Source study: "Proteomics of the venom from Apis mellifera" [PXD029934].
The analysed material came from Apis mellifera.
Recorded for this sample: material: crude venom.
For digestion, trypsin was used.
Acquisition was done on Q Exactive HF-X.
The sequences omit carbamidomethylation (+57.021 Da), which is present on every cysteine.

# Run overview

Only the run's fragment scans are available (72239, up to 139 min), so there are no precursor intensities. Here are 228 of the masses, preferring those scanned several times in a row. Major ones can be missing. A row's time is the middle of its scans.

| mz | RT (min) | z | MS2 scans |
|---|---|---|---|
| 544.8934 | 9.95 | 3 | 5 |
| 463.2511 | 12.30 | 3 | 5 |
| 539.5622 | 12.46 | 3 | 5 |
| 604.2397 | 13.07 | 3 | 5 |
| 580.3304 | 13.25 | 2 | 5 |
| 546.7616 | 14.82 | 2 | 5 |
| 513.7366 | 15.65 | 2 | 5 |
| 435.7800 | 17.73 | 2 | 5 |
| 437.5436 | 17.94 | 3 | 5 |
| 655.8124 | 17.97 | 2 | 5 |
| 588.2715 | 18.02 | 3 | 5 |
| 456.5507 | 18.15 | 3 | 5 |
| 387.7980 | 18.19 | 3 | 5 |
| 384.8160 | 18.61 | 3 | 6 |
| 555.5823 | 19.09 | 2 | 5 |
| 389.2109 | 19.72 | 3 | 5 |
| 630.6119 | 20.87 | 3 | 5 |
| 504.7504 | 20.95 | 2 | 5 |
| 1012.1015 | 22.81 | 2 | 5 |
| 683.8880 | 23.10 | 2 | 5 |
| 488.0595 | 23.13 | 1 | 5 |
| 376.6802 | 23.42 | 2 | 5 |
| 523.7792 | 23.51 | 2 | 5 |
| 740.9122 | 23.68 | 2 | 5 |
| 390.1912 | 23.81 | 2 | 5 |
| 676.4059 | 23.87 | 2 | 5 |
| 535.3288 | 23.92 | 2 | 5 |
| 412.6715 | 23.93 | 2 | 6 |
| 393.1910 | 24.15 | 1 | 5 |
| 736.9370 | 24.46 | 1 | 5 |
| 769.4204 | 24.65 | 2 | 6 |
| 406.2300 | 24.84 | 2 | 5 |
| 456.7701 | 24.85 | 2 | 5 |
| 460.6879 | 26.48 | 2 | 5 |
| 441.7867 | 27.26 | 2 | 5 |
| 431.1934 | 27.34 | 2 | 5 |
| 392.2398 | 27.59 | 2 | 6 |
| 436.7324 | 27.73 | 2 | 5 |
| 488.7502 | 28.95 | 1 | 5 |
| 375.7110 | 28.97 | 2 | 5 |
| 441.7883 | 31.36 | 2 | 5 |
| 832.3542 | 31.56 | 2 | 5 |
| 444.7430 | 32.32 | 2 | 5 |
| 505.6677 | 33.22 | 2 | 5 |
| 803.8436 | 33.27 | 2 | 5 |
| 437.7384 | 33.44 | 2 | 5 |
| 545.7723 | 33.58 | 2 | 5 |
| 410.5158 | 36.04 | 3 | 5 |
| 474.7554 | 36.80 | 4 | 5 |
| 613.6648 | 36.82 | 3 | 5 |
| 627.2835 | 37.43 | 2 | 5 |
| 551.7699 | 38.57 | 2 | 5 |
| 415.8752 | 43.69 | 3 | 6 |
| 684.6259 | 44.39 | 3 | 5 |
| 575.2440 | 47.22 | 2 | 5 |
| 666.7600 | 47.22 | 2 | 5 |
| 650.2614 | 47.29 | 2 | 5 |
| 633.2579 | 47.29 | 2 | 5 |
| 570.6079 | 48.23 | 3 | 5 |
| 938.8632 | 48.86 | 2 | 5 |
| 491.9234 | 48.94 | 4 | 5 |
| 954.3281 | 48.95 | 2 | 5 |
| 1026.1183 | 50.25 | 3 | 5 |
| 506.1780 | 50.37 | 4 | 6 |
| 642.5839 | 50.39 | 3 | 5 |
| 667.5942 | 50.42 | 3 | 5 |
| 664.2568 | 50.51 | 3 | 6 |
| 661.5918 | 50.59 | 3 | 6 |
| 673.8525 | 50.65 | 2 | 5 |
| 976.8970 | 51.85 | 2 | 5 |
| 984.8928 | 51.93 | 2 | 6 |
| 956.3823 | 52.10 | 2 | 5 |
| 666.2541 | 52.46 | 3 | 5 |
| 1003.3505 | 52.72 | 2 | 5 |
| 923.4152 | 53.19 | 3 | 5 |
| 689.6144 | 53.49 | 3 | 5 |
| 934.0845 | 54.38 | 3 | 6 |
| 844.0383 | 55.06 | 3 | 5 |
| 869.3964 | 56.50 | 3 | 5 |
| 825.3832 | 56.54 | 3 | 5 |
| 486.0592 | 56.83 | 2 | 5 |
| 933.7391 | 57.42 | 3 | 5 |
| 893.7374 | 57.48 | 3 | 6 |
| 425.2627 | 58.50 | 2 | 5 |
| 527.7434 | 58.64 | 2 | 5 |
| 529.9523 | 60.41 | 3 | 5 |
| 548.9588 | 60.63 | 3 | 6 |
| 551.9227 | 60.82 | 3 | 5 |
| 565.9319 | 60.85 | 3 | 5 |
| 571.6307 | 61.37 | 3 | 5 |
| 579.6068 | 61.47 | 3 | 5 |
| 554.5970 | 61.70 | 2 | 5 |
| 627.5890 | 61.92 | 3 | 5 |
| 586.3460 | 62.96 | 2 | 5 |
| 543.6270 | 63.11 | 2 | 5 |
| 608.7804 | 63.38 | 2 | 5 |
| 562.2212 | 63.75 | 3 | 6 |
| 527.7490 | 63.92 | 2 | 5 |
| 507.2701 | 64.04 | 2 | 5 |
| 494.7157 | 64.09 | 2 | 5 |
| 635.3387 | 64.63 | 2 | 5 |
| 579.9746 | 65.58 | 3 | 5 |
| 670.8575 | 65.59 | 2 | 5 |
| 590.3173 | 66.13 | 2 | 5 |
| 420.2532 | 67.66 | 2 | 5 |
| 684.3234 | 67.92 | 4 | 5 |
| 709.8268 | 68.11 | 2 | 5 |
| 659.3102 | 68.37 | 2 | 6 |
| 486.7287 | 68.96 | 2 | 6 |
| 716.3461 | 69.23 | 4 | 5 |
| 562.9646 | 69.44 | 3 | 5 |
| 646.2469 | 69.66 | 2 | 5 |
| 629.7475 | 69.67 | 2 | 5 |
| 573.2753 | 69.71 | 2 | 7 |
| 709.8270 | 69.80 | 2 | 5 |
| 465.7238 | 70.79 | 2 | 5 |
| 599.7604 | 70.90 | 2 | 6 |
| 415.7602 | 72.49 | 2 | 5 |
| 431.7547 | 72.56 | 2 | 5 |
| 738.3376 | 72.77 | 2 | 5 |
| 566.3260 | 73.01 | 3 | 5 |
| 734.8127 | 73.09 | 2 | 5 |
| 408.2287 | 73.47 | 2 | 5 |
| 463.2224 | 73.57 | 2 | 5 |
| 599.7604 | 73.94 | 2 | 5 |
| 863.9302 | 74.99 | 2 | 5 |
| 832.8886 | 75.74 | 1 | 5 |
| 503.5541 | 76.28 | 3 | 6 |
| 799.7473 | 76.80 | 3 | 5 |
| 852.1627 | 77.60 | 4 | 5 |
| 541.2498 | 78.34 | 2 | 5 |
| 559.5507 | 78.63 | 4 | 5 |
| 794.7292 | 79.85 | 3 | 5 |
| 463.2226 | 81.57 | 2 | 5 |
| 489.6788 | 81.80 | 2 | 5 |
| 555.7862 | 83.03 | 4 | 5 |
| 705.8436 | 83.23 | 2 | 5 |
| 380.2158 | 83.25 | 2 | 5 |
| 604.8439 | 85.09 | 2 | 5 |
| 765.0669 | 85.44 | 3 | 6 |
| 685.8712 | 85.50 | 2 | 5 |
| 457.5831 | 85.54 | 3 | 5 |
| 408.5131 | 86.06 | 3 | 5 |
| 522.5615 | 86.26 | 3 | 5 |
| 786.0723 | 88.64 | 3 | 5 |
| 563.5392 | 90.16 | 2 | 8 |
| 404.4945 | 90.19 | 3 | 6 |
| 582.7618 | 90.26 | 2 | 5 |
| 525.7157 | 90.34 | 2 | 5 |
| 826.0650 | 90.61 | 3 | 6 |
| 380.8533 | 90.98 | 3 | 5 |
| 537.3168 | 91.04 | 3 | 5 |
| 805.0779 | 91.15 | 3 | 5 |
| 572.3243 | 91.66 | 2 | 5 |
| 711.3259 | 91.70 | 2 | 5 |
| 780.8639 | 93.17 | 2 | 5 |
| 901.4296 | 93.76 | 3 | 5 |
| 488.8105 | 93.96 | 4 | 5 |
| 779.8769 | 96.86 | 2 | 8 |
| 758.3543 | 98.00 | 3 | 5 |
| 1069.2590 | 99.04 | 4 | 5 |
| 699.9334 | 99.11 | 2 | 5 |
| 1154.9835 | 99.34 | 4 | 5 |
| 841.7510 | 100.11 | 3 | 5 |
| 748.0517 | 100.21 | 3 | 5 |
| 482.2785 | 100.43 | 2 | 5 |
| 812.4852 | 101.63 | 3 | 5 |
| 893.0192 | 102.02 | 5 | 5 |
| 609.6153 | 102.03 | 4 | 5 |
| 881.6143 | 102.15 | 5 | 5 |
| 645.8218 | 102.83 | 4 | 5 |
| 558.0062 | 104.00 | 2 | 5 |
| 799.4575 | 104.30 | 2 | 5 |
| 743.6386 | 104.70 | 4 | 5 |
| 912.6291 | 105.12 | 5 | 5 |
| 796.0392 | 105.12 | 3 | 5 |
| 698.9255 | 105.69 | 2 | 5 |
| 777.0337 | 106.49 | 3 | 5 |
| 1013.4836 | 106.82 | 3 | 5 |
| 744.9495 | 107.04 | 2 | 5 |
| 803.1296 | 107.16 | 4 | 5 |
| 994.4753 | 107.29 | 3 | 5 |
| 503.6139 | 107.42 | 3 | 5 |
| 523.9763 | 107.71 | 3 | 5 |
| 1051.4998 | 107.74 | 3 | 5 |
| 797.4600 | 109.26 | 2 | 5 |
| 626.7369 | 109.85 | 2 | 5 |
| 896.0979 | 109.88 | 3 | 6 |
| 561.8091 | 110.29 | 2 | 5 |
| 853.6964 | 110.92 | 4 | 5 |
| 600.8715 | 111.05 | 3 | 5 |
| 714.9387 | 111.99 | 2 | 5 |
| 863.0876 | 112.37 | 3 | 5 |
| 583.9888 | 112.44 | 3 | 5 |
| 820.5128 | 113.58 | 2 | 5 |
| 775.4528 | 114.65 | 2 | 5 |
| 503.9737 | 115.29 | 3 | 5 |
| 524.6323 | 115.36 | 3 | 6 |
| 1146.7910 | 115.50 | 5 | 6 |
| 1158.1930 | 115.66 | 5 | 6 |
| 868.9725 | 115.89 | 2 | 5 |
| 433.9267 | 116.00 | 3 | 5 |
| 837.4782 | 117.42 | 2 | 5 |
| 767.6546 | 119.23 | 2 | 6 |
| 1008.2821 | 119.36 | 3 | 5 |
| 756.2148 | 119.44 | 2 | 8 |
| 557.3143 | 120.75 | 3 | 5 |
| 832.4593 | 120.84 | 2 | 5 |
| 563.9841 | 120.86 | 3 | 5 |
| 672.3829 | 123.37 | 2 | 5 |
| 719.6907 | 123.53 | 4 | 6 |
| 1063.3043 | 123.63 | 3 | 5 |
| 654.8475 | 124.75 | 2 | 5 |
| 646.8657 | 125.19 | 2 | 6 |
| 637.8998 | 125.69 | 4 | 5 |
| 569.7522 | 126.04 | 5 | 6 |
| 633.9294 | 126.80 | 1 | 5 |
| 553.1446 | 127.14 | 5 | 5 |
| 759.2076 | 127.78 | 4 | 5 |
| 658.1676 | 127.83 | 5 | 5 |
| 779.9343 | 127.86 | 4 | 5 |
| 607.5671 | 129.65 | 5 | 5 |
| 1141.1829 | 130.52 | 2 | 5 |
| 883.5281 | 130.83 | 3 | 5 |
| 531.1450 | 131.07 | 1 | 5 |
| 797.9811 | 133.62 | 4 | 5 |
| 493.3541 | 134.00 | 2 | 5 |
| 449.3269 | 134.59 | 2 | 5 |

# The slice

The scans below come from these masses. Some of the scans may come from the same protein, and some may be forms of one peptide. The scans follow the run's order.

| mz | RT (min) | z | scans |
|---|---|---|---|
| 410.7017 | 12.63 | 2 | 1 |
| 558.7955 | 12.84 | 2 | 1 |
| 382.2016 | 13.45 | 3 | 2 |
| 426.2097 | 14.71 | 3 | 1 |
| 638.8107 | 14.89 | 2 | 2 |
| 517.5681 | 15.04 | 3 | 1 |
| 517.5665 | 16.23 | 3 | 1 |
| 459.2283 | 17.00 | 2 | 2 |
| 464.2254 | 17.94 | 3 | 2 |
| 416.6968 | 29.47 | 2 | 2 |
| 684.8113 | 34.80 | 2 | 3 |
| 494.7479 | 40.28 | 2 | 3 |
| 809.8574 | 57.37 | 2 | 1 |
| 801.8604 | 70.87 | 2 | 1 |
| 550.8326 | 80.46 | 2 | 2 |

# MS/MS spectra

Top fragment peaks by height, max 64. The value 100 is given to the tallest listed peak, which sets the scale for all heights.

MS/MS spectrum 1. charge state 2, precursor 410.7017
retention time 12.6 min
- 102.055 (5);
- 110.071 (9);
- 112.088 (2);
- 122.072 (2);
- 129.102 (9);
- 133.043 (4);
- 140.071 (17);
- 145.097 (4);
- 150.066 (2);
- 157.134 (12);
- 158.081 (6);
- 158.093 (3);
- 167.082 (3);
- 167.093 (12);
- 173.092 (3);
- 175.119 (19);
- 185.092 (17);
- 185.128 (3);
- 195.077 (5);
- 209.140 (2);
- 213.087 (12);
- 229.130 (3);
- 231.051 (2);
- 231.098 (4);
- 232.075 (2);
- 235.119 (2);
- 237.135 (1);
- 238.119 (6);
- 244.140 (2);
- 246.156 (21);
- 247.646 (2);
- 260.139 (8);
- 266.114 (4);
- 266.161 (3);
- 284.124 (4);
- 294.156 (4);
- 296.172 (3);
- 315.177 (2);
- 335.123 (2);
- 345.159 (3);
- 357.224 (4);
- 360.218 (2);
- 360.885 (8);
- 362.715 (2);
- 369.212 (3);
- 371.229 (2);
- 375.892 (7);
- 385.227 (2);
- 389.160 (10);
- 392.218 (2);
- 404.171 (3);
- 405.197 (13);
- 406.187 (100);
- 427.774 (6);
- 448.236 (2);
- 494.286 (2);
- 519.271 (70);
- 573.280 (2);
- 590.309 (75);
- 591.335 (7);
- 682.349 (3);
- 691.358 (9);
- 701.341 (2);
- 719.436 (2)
Call: ETALCAR [0.99]
Ion assignments: {"a1": 102.055, "immonium R-NH3": 112.088, "immonium C(cam)": 133.043, "int. TA-CO": 145.097, "int. AL-CO": 157.134, "y1-NH3": 158.093, "int. TA": 173.092, "y1": 175.119, "int. AL": 185.128, "b2-H2O": 213.087, "y2-NH3": 229.130, "b2": 231.098, "int. CA": 232.075, "y2": 246.156, "y4(2+)": 260.139, "b3-H2O": 284.124, "int. ALC": 345.159, "y3-NH3": 389.160, "y3": 406.187, "y4": 519.271, "y5-NH3": 573.280, "y5": 590.309, "y6": 691.358}

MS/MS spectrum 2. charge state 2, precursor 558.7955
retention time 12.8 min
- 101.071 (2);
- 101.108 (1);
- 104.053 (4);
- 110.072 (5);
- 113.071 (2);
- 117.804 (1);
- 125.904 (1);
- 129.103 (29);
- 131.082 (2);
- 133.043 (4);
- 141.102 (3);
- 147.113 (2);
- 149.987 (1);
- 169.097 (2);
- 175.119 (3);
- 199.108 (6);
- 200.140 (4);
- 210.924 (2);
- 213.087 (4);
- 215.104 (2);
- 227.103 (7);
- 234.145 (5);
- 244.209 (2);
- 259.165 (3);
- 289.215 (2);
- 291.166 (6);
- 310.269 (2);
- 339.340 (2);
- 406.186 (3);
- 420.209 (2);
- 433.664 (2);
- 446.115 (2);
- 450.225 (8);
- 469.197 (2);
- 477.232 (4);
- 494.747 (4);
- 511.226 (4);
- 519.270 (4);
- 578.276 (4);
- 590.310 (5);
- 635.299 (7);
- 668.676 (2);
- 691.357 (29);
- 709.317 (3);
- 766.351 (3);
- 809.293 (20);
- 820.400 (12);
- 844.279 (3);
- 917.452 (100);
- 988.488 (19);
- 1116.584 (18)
Relative to scan 1, the neutral mass is about 296.19 Da heavier. The peaks in common include scan 1's y1, y3, y4, y5 and y6.
Call: KAPETALCAR [0.99]
Ion assignments: {"a1": 101.108, "immonium C(cam)": 133.043, "int. AP-CO": 141.102, "int. AP": 169.097, "y1": 175.119, "int. PE-CO": 199.108, "b2": 200.140, "int. PE": 227.103, "y3": 406.186, "y8-H2O(2+)": 450.225, "y9(2+)": 494.747, "y4": 519.270, "y5": 590.310, "y6": 691.357, "y7": 820.400, "y8": 917.452, "y9": 988.488, "precursor": 1116.584}

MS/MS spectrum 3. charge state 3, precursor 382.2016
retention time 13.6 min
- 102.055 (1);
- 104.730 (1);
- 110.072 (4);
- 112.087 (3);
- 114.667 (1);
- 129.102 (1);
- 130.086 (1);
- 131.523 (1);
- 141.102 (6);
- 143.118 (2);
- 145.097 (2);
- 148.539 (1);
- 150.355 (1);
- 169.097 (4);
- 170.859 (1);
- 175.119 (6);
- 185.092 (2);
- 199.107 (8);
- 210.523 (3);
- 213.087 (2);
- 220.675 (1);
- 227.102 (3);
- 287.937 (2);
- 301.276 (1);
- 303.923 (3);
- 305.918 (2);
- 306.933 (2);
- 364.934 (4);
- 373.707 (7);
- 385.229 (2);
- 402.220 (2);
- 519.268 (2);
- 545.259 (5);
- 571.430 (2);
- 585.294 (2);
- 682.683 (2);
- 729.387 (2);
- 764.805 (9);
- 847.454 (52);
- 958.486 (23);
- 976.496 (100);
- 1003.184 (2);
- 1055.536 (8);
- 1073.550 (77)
Call: APETALCARR [0.90]
Ion assignments: {"immonium E": 102.055, "immonium R-NH3": 112.087, "a2": 141.102, "b2": 169.097, "y1": 175.119, "int. PE-CO": 199.107, "int. PE": 227.102, "y6(2+)": 373.707, "y3-NH3": 385.229, "y4-NH3": 545.259, "y6-NH3": 729.387, "y7": 847.454, "y8-H2O": 958.486, "y8": 976.496, "y9-H2O": 1055.536, "y9": 1073.550}

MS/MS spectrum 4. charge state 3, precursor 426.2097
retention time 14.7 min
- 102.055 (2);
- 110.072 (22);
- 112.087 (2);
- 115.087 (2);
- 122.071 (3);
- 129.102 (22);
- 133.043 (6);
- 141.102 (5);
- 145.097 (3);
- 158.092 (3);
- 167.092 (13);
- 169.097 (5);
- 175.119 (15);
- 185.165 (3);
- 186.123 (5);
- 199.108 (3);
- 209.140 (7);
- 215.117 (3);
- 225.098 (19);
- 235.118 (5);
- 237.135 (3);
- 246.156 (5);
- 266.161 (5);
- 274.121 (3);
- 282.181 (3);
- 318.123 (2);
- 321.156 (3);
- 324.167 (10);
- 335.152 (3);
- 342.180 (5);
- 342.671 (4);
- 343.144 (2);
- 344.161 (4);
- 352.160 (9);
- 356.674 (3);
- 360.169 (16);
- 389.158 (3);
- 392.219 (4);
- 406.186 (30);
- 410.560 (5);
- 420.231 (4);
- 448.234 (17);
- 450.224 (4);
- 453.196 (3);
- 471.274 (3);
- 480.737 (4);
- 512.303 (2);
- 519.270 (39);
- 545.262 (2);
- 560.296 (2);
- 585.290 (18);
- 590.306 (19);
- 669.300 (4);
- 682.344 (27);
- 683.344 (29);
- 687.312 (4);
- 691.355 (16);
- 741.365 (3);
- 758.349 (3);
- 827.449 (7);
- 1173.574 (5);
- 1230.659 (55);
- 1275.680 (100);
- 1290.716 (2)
Compared with scan 2, this peptide measures about 160.03 Da heavier. Shared peaks include scan 2's y1, y3, y4, y5 and y6. Shifted by that mass: that scan's b2 to 360.169 (b3 here).
Call: CKAPETALCAR [0.99]
Ion assignments: {"immonium E": 102.055, "immonium R-NH3": 112.087, "a1": 133.043, "y1-NH3": 158.092, "y1": 175.119, "y2": 246.156, "b6-H2O(2+)": 335.152, "b3-NH3": 343.144, "b6(2+)": 344.161, "b3": 360.169, "y3-NH3": 389.158, "y3": 406.186, "y8-H2O(2+)": 450.224, "y4": 519.270, "y5": 590.306, "b6-H2O": 669.300, "b6": 687.312, "y6": 691.355, "b7": 758.349}

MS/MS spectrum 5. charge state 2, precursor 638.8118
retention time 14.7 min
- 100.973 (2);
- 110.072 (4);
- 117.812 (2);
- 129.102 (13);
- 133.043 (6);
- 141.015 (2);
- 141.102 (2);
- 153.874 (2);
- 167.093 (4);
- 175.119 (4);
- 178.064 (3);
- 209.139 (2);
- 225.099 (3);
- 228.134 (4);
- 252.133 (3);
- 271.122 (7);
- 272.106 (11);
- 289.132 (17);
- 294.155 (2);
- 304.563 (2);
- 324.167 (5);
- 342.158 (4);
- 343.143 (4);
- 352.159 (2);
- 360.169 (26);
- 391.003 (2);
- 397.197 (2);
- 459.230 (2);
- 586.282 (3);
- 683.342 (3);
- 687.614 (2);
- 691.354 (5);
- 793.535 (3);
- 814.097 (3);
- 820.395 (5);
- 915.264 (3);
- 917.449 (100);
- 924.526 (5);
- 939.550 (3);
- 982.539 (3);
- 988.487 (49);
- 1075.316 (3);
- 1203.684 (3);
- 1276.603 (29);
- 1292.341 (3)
The same neutral mass as scan 4, in a different charge state and at about the same time. Recurring here: that scan's b3, y1 and y6.
Call: CKAPETALCAR [0.99]
Ion assignments: {"a1": 133.043, "y1": 175.119, "b2-H2O": 271.122, "b2-NH3": 272.106, "b2": 289.132, "b3-H2O": 342.158, "b3-NH3": 343.143, "b3": 360.169, "y8(2+)": 459.230, "y6": 691.354, "y7": 820.395, "y8": 917.449, "y9": 988.487, "precursor": 1276.603}

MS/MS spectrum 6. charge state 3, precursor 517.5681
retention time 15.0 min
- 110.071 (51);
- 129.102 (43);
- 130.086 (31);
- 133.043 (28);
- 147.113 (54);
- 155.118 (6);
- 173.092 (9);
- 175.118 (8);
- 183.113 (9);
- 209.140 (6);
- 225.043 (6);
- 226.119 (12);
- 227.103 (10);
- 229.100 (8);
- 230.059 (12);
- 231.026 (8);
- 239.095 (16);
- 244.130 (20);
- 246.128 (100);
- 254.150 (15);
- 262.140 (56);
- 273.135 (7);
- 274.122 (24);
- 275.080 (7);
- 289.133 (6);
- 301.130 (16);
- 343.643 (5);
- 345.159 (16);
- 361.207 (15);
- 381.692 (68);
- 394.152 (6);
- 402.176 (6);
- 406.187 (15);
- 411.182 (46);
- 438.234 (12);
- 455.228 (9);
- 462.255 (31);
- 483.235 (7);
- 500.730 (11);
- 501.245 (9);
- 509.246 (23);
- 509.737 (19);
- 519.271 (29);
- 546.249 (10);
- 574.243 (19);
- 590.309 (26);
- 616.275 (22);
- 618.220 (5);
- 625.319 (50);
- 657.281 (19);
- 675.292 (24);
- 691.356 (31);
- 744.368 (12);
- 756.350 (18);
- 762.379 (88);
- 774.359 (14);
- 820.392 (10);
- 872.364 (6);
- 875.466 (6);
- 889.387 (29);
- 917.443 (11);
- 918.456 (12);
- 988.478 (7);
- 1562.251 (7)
Relative to scan 5, this peptide measures about 274.07 Da heavier. The peaks in common include that scan's y1, y6, y7, y8 and y9.
Call: CNCKAPETALCAR [0.90]
Ion assignments: {"a1": 133.043, "y1": 175.118, "b2": 275.080, "y3": 406.187, "y4": 519.271, "y5": 590.309, "y6": 691.356, "y7": 820.392, "y8": 917.443, "y9": 988.478}

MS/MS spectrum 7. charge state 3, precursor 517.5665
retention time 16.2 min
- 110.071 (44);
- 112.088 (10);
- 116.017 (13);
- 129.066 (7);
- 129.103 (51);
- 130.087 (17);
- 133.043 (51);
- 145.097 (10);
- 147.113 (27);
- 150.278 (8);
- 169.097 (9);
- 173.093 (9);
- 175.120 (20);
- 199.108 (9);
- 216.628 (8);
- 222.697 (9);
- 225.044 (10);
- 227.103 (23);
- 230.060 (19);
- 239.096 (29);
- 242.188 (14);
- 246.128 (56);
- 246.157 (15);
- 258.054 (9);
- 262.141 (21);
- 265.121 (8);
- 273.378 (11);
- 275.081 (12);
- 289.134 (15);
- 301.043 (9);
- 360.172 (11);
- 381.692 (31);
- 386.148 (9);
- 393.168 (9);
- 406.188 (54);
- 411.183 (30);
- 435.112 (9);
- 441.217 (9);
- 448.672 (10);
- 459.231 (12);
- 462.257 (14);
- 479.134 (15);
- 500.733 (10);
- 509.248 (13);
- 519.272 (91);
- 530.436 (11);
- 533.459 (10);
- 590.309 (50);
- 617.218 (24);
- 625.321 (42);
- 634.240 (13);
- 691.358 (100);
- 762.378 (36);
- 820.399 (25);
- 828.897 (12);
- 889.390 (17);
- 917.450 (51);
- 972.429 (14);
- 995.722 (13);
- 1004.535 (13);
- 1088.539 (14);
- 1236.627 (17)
Same precursor as scan 6. Recurring here: that scan's b2, y1, y3, y4, y5, y6, y7 and y8.
Call: CNCKAPETALCAR [0.99]
Ion assignments: {"immonium R-NH3": 112.088, "a1": 133.043, "y1": 175.120, "y2": 246.157, "b2-NH3": 258.054, "b2": 275.081, "int. CKA": 360.172, "y3": 406.188, "b3": 435.112, "y8(2+)": 459.231, "y4": 519.272, "y5": 590.309, "b5-NH3": 617.218, "b5": 634.240, "y6": 691.358, "y7": 820.399, "y8": 917.450}

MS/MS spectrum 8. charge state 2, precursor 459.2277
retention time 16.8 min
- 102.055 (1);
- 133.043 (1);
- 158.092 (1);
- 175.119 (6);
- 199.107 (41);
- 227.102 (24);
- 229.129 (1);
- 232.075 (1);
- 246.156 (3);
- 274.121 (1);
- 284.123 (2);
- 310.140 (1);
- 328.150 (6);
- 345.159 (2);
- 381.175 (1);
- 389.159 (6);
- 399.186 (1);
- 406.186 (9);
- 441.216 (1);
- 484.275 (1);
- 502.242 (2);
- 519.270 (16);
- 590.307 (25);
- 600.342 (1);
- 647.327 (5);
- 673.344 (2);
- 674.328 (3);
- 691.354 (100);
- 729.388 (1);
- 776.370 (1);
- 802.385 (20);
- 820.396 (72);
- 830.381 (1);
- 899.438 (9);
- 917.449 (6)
Compared with scan 1, the neutral mass is about 97.05 Da heavier. Shared peaks include that scan's y1, y2, y3, y4, y5 and y6. Moved by the same mass: that scan's b2 to 328.150 (b3 here).
Call: PETALCAR [0.99]
Ion assignments: {"immonium E": 102.055, "immonium C(cam)": 133.043, "y1-NH3": 158.092, "y1": 175.119, "a2": 199.107, "b2": 227.102, "y2-NH3": 229.129, "int. CA": 232.075, "y2": 246.156, "int. LC": 274.121, "b3-H2O": 310.140, "b3": 328.150, "int. ALC": 345.159, "b4-H2O": 381.175, "y3-NH3": 389.159, "b4": 399.186, "y3": 406.186, "y4-NH3": 502.242, "y4": 519.270, "y5": 590.307, "y6-H2O": 673.344, "y6-NH3": 674.328, "y6": 691.354, "y7-H2O": 802.385, "y7": 820.396, "precursor": 917.449}

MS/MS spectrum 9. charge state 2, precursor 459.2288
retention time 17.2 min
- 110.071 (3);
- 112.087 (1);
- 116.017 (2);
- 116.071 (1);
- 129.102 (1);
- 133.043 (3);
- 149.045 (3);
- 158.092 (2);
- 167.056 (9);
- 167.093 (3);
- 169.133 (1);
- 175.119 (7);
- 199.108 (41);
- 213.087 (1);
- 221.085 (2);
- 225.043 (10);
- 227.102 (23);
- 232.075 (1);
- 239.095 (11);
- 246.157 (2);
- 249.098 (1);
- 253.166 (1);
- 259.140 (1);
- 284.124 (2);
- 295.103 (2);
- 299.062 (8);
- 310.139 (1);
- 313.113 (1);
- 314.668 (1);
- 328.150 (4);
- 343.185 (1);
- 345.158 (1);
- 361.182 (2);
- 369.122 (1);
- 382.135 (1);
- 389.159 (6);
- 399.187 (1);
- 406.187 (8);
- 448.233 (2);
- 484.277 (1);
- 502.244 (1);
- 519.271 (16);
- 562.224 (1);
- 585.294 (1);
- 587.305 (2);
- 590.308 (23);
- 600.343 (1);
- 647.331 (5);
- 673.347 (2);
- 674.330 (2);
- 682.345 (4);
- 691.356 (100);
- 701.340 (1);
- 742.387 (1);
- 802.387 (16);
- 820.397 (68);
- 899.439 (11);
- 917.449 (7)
Same precursor as scan 8 and at about the same time. Shared peaks include that scan's b4, y1, y2, y3, y4, y5, y6 and y7.
Call: PETALCAR [0.99]
Ion assignments: {"immonium R-NH3": 112.087, "immonium C(cam)": 133.043, "y1-NH3": 158.092, "y1": 175.119, "a2": 199.108, "b2": 227.102, "int. CA": 232.075, "y2": 246.157, "b3-H2O": 310.139, "b3": 328.150, "int. ALC": 345.158, "y3-NH3": 389.159, "b4": 399.187, "y3": 406.187, "y4-NH3": 502.244, "y4": 519.271, "y5": 590.308, "y6-H2O": 673.347, "y6-NH3": 674.330, "y6": 691.356, "y7-H2O": 802.387, "y7": 820.397, "precursor": 917.449}

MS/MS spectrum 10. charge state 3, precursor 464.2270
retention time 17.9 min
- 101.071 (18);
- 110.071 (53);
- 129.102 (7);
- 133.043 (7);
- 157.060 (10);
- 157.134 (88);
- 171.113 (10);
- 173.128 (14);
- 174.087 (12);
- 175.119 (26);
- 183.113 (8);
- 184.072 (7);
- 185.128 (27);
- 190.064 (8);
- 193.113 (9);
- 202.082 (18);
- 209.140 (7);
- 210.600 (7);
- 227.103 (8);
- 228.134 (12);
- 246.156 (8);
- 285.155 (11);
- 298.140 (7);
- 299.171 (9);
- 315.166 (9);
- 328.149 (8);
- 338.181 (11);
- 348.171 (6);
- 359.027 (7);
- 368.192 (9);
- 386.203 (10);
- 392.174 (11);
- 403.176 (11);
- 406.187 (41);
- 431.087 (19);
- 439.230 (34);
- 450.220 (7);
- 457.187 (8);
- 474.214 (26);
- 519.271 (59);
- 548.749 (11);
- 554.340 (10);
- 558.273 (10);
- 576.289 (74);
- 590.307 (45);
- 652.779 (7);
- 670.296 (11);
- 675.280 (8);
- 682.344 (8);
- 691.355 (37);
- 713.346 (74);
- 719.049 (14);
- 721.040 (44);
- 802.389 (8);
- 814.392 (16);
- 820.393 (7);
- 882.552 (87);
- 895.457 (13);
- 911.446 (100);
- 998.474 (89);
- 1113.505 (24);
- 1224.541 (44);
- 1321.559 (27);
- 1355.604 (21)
Against scan 5, this peptide measures about 114.05 Da heavier. Recurring here: scan 5's y1, y6 and y7. Moved by the same mass: scan 5's b2 to 403.176 (b3 here), b3 to 474.214 (b4 here).
Call: NCKAPETALCAR [0.90]
Ion assignments: {"immonium C(cam)": 133.043, "y1": 175.119, "y2": 246.156, "int. APE": 298.140, "int. PET": 328.149, "b7-H2O(2+)": 392.174, "b3": 403.176, "y3": 406.187, "y8-H2O(2+)": 450.220, "b4-NH3": 457.187, "b4": 474.214, "y4": 519.271, "y5": 590.307, "y6": 691.355, "y7-H2O": 802.389, "y7": 820.393}

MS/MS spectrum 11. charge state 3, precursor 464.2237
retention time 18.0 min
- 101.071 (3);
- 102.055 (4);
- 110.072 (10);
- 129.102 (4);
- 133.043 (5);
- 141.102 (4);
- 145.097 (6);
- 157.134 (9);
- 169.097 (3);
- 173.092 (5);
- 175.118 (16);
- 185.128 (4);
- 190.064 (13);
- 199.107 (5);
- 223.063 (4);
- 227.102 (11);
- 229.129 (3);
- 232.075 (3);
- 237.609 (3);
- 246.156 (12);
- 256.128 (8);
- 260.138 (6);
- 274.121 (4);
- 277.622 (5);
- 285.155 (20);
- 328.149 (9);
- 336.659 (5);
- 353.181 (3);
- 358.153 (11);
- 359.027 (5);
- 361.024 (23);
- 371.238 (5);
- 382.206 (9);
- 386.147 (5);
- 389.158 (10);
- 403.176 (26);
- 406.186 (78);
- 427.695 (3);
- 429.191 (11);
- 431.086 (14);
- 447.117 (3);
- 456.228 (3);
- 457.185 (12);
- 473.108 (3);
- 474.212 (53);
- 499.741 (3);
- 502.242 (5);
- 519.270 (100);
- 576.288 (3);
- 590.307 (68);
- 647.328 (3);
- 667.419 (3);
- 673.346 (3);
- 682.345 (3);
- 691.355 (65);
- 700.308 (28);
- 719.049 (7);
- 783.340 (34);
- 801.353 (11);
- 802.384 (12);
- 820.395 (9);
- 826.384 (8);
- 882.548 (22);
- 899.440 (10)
Same precursor as scan 10 and at about the same time. The peaks in common include scan 10's b4, y1, y2, y3, y4, y5, y6 and y7.
Call: NCKAPETALCAR [0.98]
Ion assignments: {"immonium E": 102.055, "immonium C(cam)": 133.043, "int. AP-CO": 141.102, "int. TA-CO": 145.097, "int. AL-CO": 157.134, "int. AP": 169.097, "int. TA": 173.092, "y1": 175.118, "int. AL": 185.128, "int. PE-CO": 199.107, "int. PE": 227.102, "y2-NH3": 229.129, "int. CA": 232.075, "b4(2+)": 237.609, "y2": 246.156, "y4(2+)": 260.138, "int. LC": 274.121, "b5-NH3(2+)": 277.622, "int. PET": 328.149, "b3-NH3": 386.147, "y3-NH3": 389.158, "b3": 403.176, "y3": 406.186, "b8-H2O(2+)": 427.695, "b4-NH3": 457.185, "b4": 474.212, "y4-NH3": 502.242, "y4": 519.270, "y5": 590.307, "y6-H2O": 673.346, "y6": 691.355, "b6": 700.308, "b7-H2O": 783.340, "b7": 801.353, "y7-H2O": 802.384, "y7": 820.395, "y8-H2O": 899.440}

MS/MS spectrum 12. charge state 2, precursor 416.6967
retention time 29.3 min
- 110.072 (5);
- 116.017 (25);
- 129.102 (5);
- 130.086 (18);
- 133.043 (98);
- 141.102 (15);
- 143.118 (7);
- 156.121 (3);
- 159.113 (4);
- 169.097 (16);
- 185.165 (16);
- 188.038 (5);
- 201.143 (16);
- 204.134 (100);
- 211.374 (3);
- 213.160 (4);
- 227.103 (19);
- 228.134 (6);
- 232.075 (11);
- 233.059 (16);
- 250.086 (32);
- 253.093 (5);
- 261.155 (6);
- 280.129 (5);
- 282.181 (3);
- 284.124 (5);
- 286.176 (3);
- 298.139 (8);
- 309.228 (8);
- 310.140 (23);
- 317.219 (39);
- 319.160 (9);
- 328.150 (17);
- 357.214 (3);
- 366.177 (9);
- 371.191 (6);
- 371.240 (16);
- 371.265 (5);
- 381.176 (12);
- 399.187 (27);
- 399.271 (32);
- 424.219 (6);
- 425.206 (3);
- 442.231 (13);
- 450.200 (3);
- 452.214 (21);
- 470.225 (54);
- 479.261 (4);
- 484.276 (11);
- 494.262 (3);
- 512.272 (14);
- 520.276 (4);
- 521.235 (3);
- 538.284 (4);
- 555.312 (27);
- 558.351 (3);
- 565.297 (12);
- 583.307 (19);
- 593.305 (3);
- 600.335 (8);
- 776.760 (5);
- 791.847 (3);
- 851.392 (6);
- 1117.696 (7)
Call: APETALCA [0.98]
Ion assignments: {"immonium C(cam)": 133.043, "a2": 141.102, "b2": 169.097, "y2-H2O": 232.075, "y2": 250.086, "b3-H2O": 280.129, "int. TAL": 286.176, "b3": 298.139, "int. PET-H2O": 310.140, "int. PET": 328.150, "a4": 371.191, "b4-H2O": 381.176, "b4": 399.187, "a5": 442.231, "b5-H2O": 452.214, "b5": 470.225, "int. PETAL": 512.272, "a6": 555.312, "b6-H2O": 565.297, "b6": 583.307}

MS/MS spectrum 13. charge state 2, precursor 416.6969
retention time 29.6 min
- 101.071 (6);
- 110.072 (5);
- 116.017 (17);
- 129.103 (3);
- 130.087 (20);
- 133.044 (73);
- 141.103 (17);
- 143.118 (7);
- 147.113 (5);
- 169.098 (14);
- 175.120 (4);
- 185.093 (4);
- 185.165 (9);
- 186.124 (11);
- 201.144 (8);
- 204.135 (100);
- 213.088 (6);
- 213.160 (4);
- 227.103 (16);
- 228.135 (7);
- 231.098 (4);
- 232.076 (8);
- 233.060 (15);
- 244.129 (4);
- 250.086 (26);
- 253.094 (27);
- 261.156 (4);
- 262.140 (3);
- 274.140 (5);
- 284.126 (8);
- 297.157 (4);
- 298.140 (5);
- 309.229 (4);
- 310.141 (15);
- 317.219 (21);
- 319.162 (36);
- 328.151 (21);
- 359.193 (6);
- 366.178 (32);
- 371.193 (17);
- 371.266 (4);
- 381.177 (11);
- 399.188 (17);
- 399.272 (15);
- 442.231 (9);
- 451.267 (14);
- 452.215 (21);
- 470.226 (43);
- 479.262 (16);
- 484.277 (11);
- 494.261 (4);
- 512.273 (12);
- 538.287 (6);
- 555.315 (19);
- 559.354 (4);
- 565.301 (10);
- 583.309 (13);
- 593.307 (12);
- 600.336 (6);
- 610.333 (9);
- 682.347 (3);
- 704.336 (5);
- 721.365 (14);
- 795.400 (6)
Same precursor as scan 12 and at about the same time. The peaks in common include scan 12's b2, b3, b4, b5, b6 and y2.
Call: APETALCA [0.98]
Ion assignments: {"immonium C(cam)": 133.044, "a2": 141.103, "b2": 169.098, "y2-H2O": 232.076, "y2": 250.086, "b3": 298.140, "int. PET-H2O": 310.141, "int. PET": 328.151, "a4": 371.193, "b4-H2O": 381.177, "b4": 399.188, "a5": 442.231, "b5-H2O": 452.215, "b5": 470.226, "int. PETAL": 512.273, "a6": 555.315, "b6-H2O": 565.301, "b6": 583.309}

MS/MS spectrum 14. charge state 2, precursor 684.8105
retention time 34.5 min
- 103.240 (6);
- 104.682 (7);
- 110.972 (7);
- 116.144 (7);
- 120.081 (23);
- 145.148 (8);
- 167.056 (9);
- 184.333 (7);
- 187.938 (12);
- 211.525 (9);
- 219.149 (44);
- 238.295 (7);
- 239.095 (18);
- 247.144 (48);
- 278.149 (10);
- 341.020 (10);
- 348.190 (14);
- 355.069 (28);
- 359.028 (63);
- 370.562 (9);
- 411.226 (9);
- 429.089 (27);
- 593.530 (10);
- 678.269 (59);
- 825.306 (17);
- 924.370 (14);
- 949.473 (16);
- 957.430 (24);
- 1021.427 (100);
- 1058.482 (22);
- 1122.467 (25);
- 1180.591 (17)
Call: FVTPVM(ox)PCNCK [0.99]
Ion assignments: {"immonium F": 120.081, "a2": 219.149, "b2": 247.144, "b3": 348.190, "y5": 678.269, "y6": 825.306, "y7": 924.370, "y8-CH4SO": 957.430, "y8": 1021.427, "y9": 1122.467}

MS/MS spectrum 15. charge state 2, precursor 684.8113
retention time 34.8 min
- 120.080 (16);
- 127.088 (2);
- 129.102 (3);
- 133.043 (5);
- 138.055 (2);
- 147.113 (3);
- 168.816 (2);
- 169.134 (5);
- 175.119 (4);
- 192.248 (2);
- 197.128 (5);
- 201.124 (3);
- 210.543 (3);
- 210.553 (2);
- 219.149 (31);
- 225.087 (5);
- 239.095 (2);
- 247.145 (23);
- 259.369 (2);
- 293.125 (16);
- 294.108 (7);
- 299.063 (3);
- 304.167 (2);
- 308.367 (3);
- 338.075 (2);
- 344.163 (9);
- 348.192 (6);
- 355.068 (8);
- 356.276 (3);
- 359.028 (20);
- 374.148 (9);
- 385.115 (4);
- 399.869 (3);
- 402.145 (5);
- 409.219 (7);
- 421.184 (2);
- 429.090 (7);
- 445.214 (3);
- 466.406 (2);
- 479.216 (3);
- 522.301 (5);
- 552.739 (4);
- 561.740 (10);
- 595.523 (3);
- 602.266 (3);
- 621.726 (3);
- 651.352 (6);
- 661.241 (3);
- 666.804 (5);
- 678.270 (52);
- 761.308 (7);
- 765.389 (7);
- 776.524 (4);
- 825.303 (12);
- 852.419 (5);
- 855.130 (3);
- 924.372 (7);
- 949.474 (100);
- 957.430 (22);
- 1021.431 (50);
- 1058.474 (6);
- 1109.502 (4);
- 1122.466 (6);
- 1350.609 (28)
The same precursor as scan 14 and at about the same time. Recurring here: scan 14's b2, b3, y5, y6, y7, y8 and y9.
Call: FVTPVM(ox)PCNCK [0.99]
Ion assignments: {"immonium F": 120.080, "y1-H2O": 129.102, "immonium C(cam)": 133.043, "y1": 147.113, "a2": 219.149, "b2": 247.145, "int. PVM(ox)": 344.163, "b3": 348.192, "y3": 421.184, "int. TPVM(ox)": 445.214, "y9-H2O(2+)": 552.739, "y9(2+)": 561.740, "y10-H2O(2+)": 602.266, "y5-NH3": 661.241, "y5": 678.270, "y6-CH4SO": 761.308, "y6": 825.303, "y7": 924.372, "y8-CH4SO": 957.430, "y8": 1021.431, "y9-CH4SO": 1058.474, "y9": 1122.466}

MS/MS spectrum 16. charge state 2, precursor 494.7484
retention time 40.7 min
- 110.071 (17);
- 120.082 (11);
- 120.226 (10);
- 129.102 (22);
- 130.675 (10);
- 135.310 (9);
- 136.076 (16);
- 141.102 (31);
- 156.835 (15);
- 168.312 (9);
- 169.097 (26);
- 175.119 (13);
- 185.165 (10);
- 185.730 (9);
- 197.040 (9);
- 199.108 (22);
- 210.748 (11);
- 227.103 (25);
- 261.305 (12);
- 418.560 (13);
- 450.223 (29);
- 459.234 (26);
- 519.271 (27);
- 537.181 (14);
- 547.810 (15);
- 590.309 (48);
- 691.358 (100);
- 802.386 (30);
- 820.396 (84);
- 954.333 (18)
Against scan 9, the neutral mass is about 71.04 Da heavier. Shared peaks include scan 9's y1, y4, y5, y6 and y7.
Call: APETALCAR [0.99]
Ion assignments: {"a2": 141.102, "b2": 169.097, "y1": 175.119, "int. PE-CO": 199.108, "int. PE": 227.103, "y8-H2O(2+)": 450.223, "y8(2+)": 459.234, "y4": 519.271, "y5": 590.309, "y6": 691.358, "y7-H2O": 802.386, "y7": 820.396}

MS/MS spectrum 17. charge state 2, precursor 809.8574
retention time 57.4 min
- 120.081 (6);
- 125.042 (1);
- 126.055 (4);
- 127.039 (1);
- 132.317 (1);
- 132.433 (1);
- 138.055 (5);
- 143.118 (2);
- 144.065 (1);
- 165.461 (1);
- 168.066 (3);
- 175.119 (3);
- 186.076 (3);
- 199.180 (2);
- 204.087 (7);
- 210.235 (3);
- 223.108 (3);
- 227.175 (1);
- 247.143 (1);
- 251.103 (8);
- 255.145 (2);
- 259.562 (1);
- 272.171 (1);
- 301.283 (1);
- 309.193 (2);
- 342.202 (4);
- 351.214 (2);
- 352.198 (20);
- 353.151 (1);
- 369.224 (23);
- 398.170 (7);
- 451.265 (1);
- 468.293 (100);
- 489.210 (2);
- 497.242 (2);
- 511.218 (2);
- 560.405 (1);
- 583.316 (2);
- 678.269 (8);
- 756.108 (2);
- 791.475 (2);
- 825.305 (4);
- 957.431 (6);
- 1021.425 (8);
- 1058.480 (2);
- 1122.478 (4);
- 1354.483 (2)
Against scan 15, the neutral mass is about 250.09 Da heavier. Recurring here: that scan's y5, y6, y8 and y9. Shifted by that mass: that scan's b2 to 497.242 (b4 here).
Call: SYFVTPVM(ox)PCNCK [0.99]
Ion assignments: {"immonium F": 120.081, "a2": 223.108, "b2": 251.103, "b3": 398.170, "b4": 497.242, "y8(2+)": 511.218, "y5": 678.269, "y6": 825.305, "y8-CH4SO": 957.431, "y8": 1021.425, "y9-CH4SO": 1058.480, "y9": 1122.478}

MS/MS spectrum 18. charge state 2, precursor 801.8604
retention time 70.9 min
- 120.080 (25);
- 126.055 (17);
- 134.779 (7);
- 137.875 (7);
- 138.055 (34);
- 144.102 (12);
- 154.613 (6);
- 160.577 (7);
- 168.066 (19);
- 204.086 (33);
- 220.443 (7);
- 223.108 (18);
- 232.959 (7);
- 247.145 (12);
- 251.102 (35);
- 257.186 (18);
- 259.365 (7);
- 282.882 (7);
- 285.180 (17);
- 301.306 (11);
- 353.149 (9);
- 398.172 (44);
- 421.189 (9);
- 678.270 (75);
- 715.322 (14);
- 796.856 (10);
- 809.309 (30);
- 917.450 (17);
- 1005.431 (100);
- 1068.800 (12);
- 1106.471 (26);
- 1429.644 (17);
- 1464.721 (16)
Relative to scan 17, the neutral mass is about 15.99 Da lighter. Recurring here: scan 17's b2, b3 and y5. Moved by the same mass: that scan's y6 to 809.309, y8 to 1005.431, y9 to 1106.471.
Call: SYFVTPVMPCNCK [0.99]
Ion assignments: {"immonium F": 120.080, "a2": 223.108, "int. FV": 247.145, "b2": 251.102, "b3": 398.172, "y3": 421.189, "y5": 678.270, "y6": 809.309, "y8": 1005.431, "y9": 1106.471}

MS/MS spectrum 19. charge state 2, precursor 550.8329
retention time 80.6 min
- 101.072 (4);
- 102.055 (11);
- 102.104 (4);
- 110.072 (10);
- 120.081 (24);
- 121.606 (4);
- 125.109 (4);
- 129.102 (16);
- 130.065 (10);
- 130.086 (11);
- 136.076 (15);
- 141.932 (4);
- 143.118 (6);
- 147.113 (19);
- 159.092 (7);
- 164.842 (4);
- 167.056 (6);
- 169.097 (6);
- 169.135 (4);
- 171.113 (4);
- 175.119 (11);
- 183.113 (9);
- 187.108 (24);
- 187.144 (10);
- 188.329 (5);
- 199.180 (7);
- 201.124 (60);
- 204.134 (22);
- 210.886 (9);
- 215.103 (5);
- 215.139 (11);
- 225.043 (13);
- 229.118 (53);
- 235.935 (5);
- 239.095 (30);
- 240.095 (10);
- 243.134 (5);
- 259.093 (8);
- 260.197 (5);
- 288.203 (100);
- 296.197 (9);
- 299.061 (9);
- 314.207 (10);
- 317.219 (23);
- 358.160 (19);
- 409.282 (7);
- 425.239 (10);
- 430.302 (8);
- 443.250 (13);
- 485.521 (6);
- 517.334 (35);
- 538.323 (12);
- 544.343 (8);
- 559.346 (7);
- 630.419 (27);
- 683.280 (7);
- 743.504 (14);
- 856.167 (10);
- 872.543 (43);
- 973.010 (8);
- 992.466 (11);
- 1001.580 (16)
Call: VEELISIIGK [0.99]
Ion assignments: {"immonium E": 102.055, "y1-H2O": 129.102, "y1-NH3": 130.086, "int. IG-CO": 143.118, "y1": 147.113, "int. IG": 171.113, "y2-NH3": 187.108, "a2": 201.124, "y2": 204.134, "int. EL-CO": 215.139, "b2": 229.118, "int. EL": 243.134, "int. EE": 259.093, "int. LIS-H2O": 296.197, "int. LIS": 314.207, "y3": 317.219, "b3": 358.160, "y4": 430.302, "int. ELIS": 443.250, "y5": 517.334, "y6": 630.419, "y7": 743.504, "y8": 872.543, "y9": 1001.580}

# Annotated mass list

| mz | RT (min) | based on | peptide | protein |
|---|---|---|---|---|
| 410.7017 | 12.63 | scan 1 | ETALCAR | Apamin (P01500) |
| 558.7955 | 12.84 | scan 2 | KAPETALCAR | Apamin (P01500) |
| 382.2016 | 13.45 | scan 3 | APETALCARR | Apamin (P01500) |
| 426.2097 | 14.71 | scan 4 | CKAPETALCAR | Apamin (P01500) |
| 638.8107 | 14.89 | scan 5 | CKAPETALCAR | Apamin (P01500) |
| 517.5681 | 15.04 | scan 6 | CNCKAPETALCAR | Apamin (P01500) |
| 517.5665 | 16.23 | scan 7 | CNCKAPETALCAR | Apamin (P01500) |
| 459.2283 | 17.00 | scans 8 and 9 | PETALCAR | Apamin (P01500) |
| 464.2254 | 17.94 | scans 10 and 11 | NCKAPETALCAR | Apamin (P01500) |
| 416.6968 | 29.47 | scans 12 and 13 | APETALCA | Apamin (P01500) |
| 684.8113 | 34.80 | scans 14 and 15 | FVTPVM(ox)PCNCK | Apamin (P01500) |
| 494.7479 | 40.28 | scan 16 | APETALCAR | Apamin (P01500) |
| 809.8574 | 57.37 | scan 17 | SYFVTPVM(ox)PCNCK | Apamin (P01500) |
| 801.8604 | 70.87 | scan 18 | SYFVTPVMPCNCK | Apamin (P01500) |
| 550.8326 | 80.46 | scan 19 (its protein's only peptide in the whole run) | VEELISIIGK | Acyl-CoA-binding protein (A0A7M7GWC9) (rests on one peptide) |

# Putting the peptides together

- Scans 1, 2, 3, 4, 5, 6, 7, 8, 9, 10, 11, 12, 13, 14, 15, 16, 17 and 18: 11 peptides of Apamin (P01500). These scans cover residues 19-41 of its 46 residues.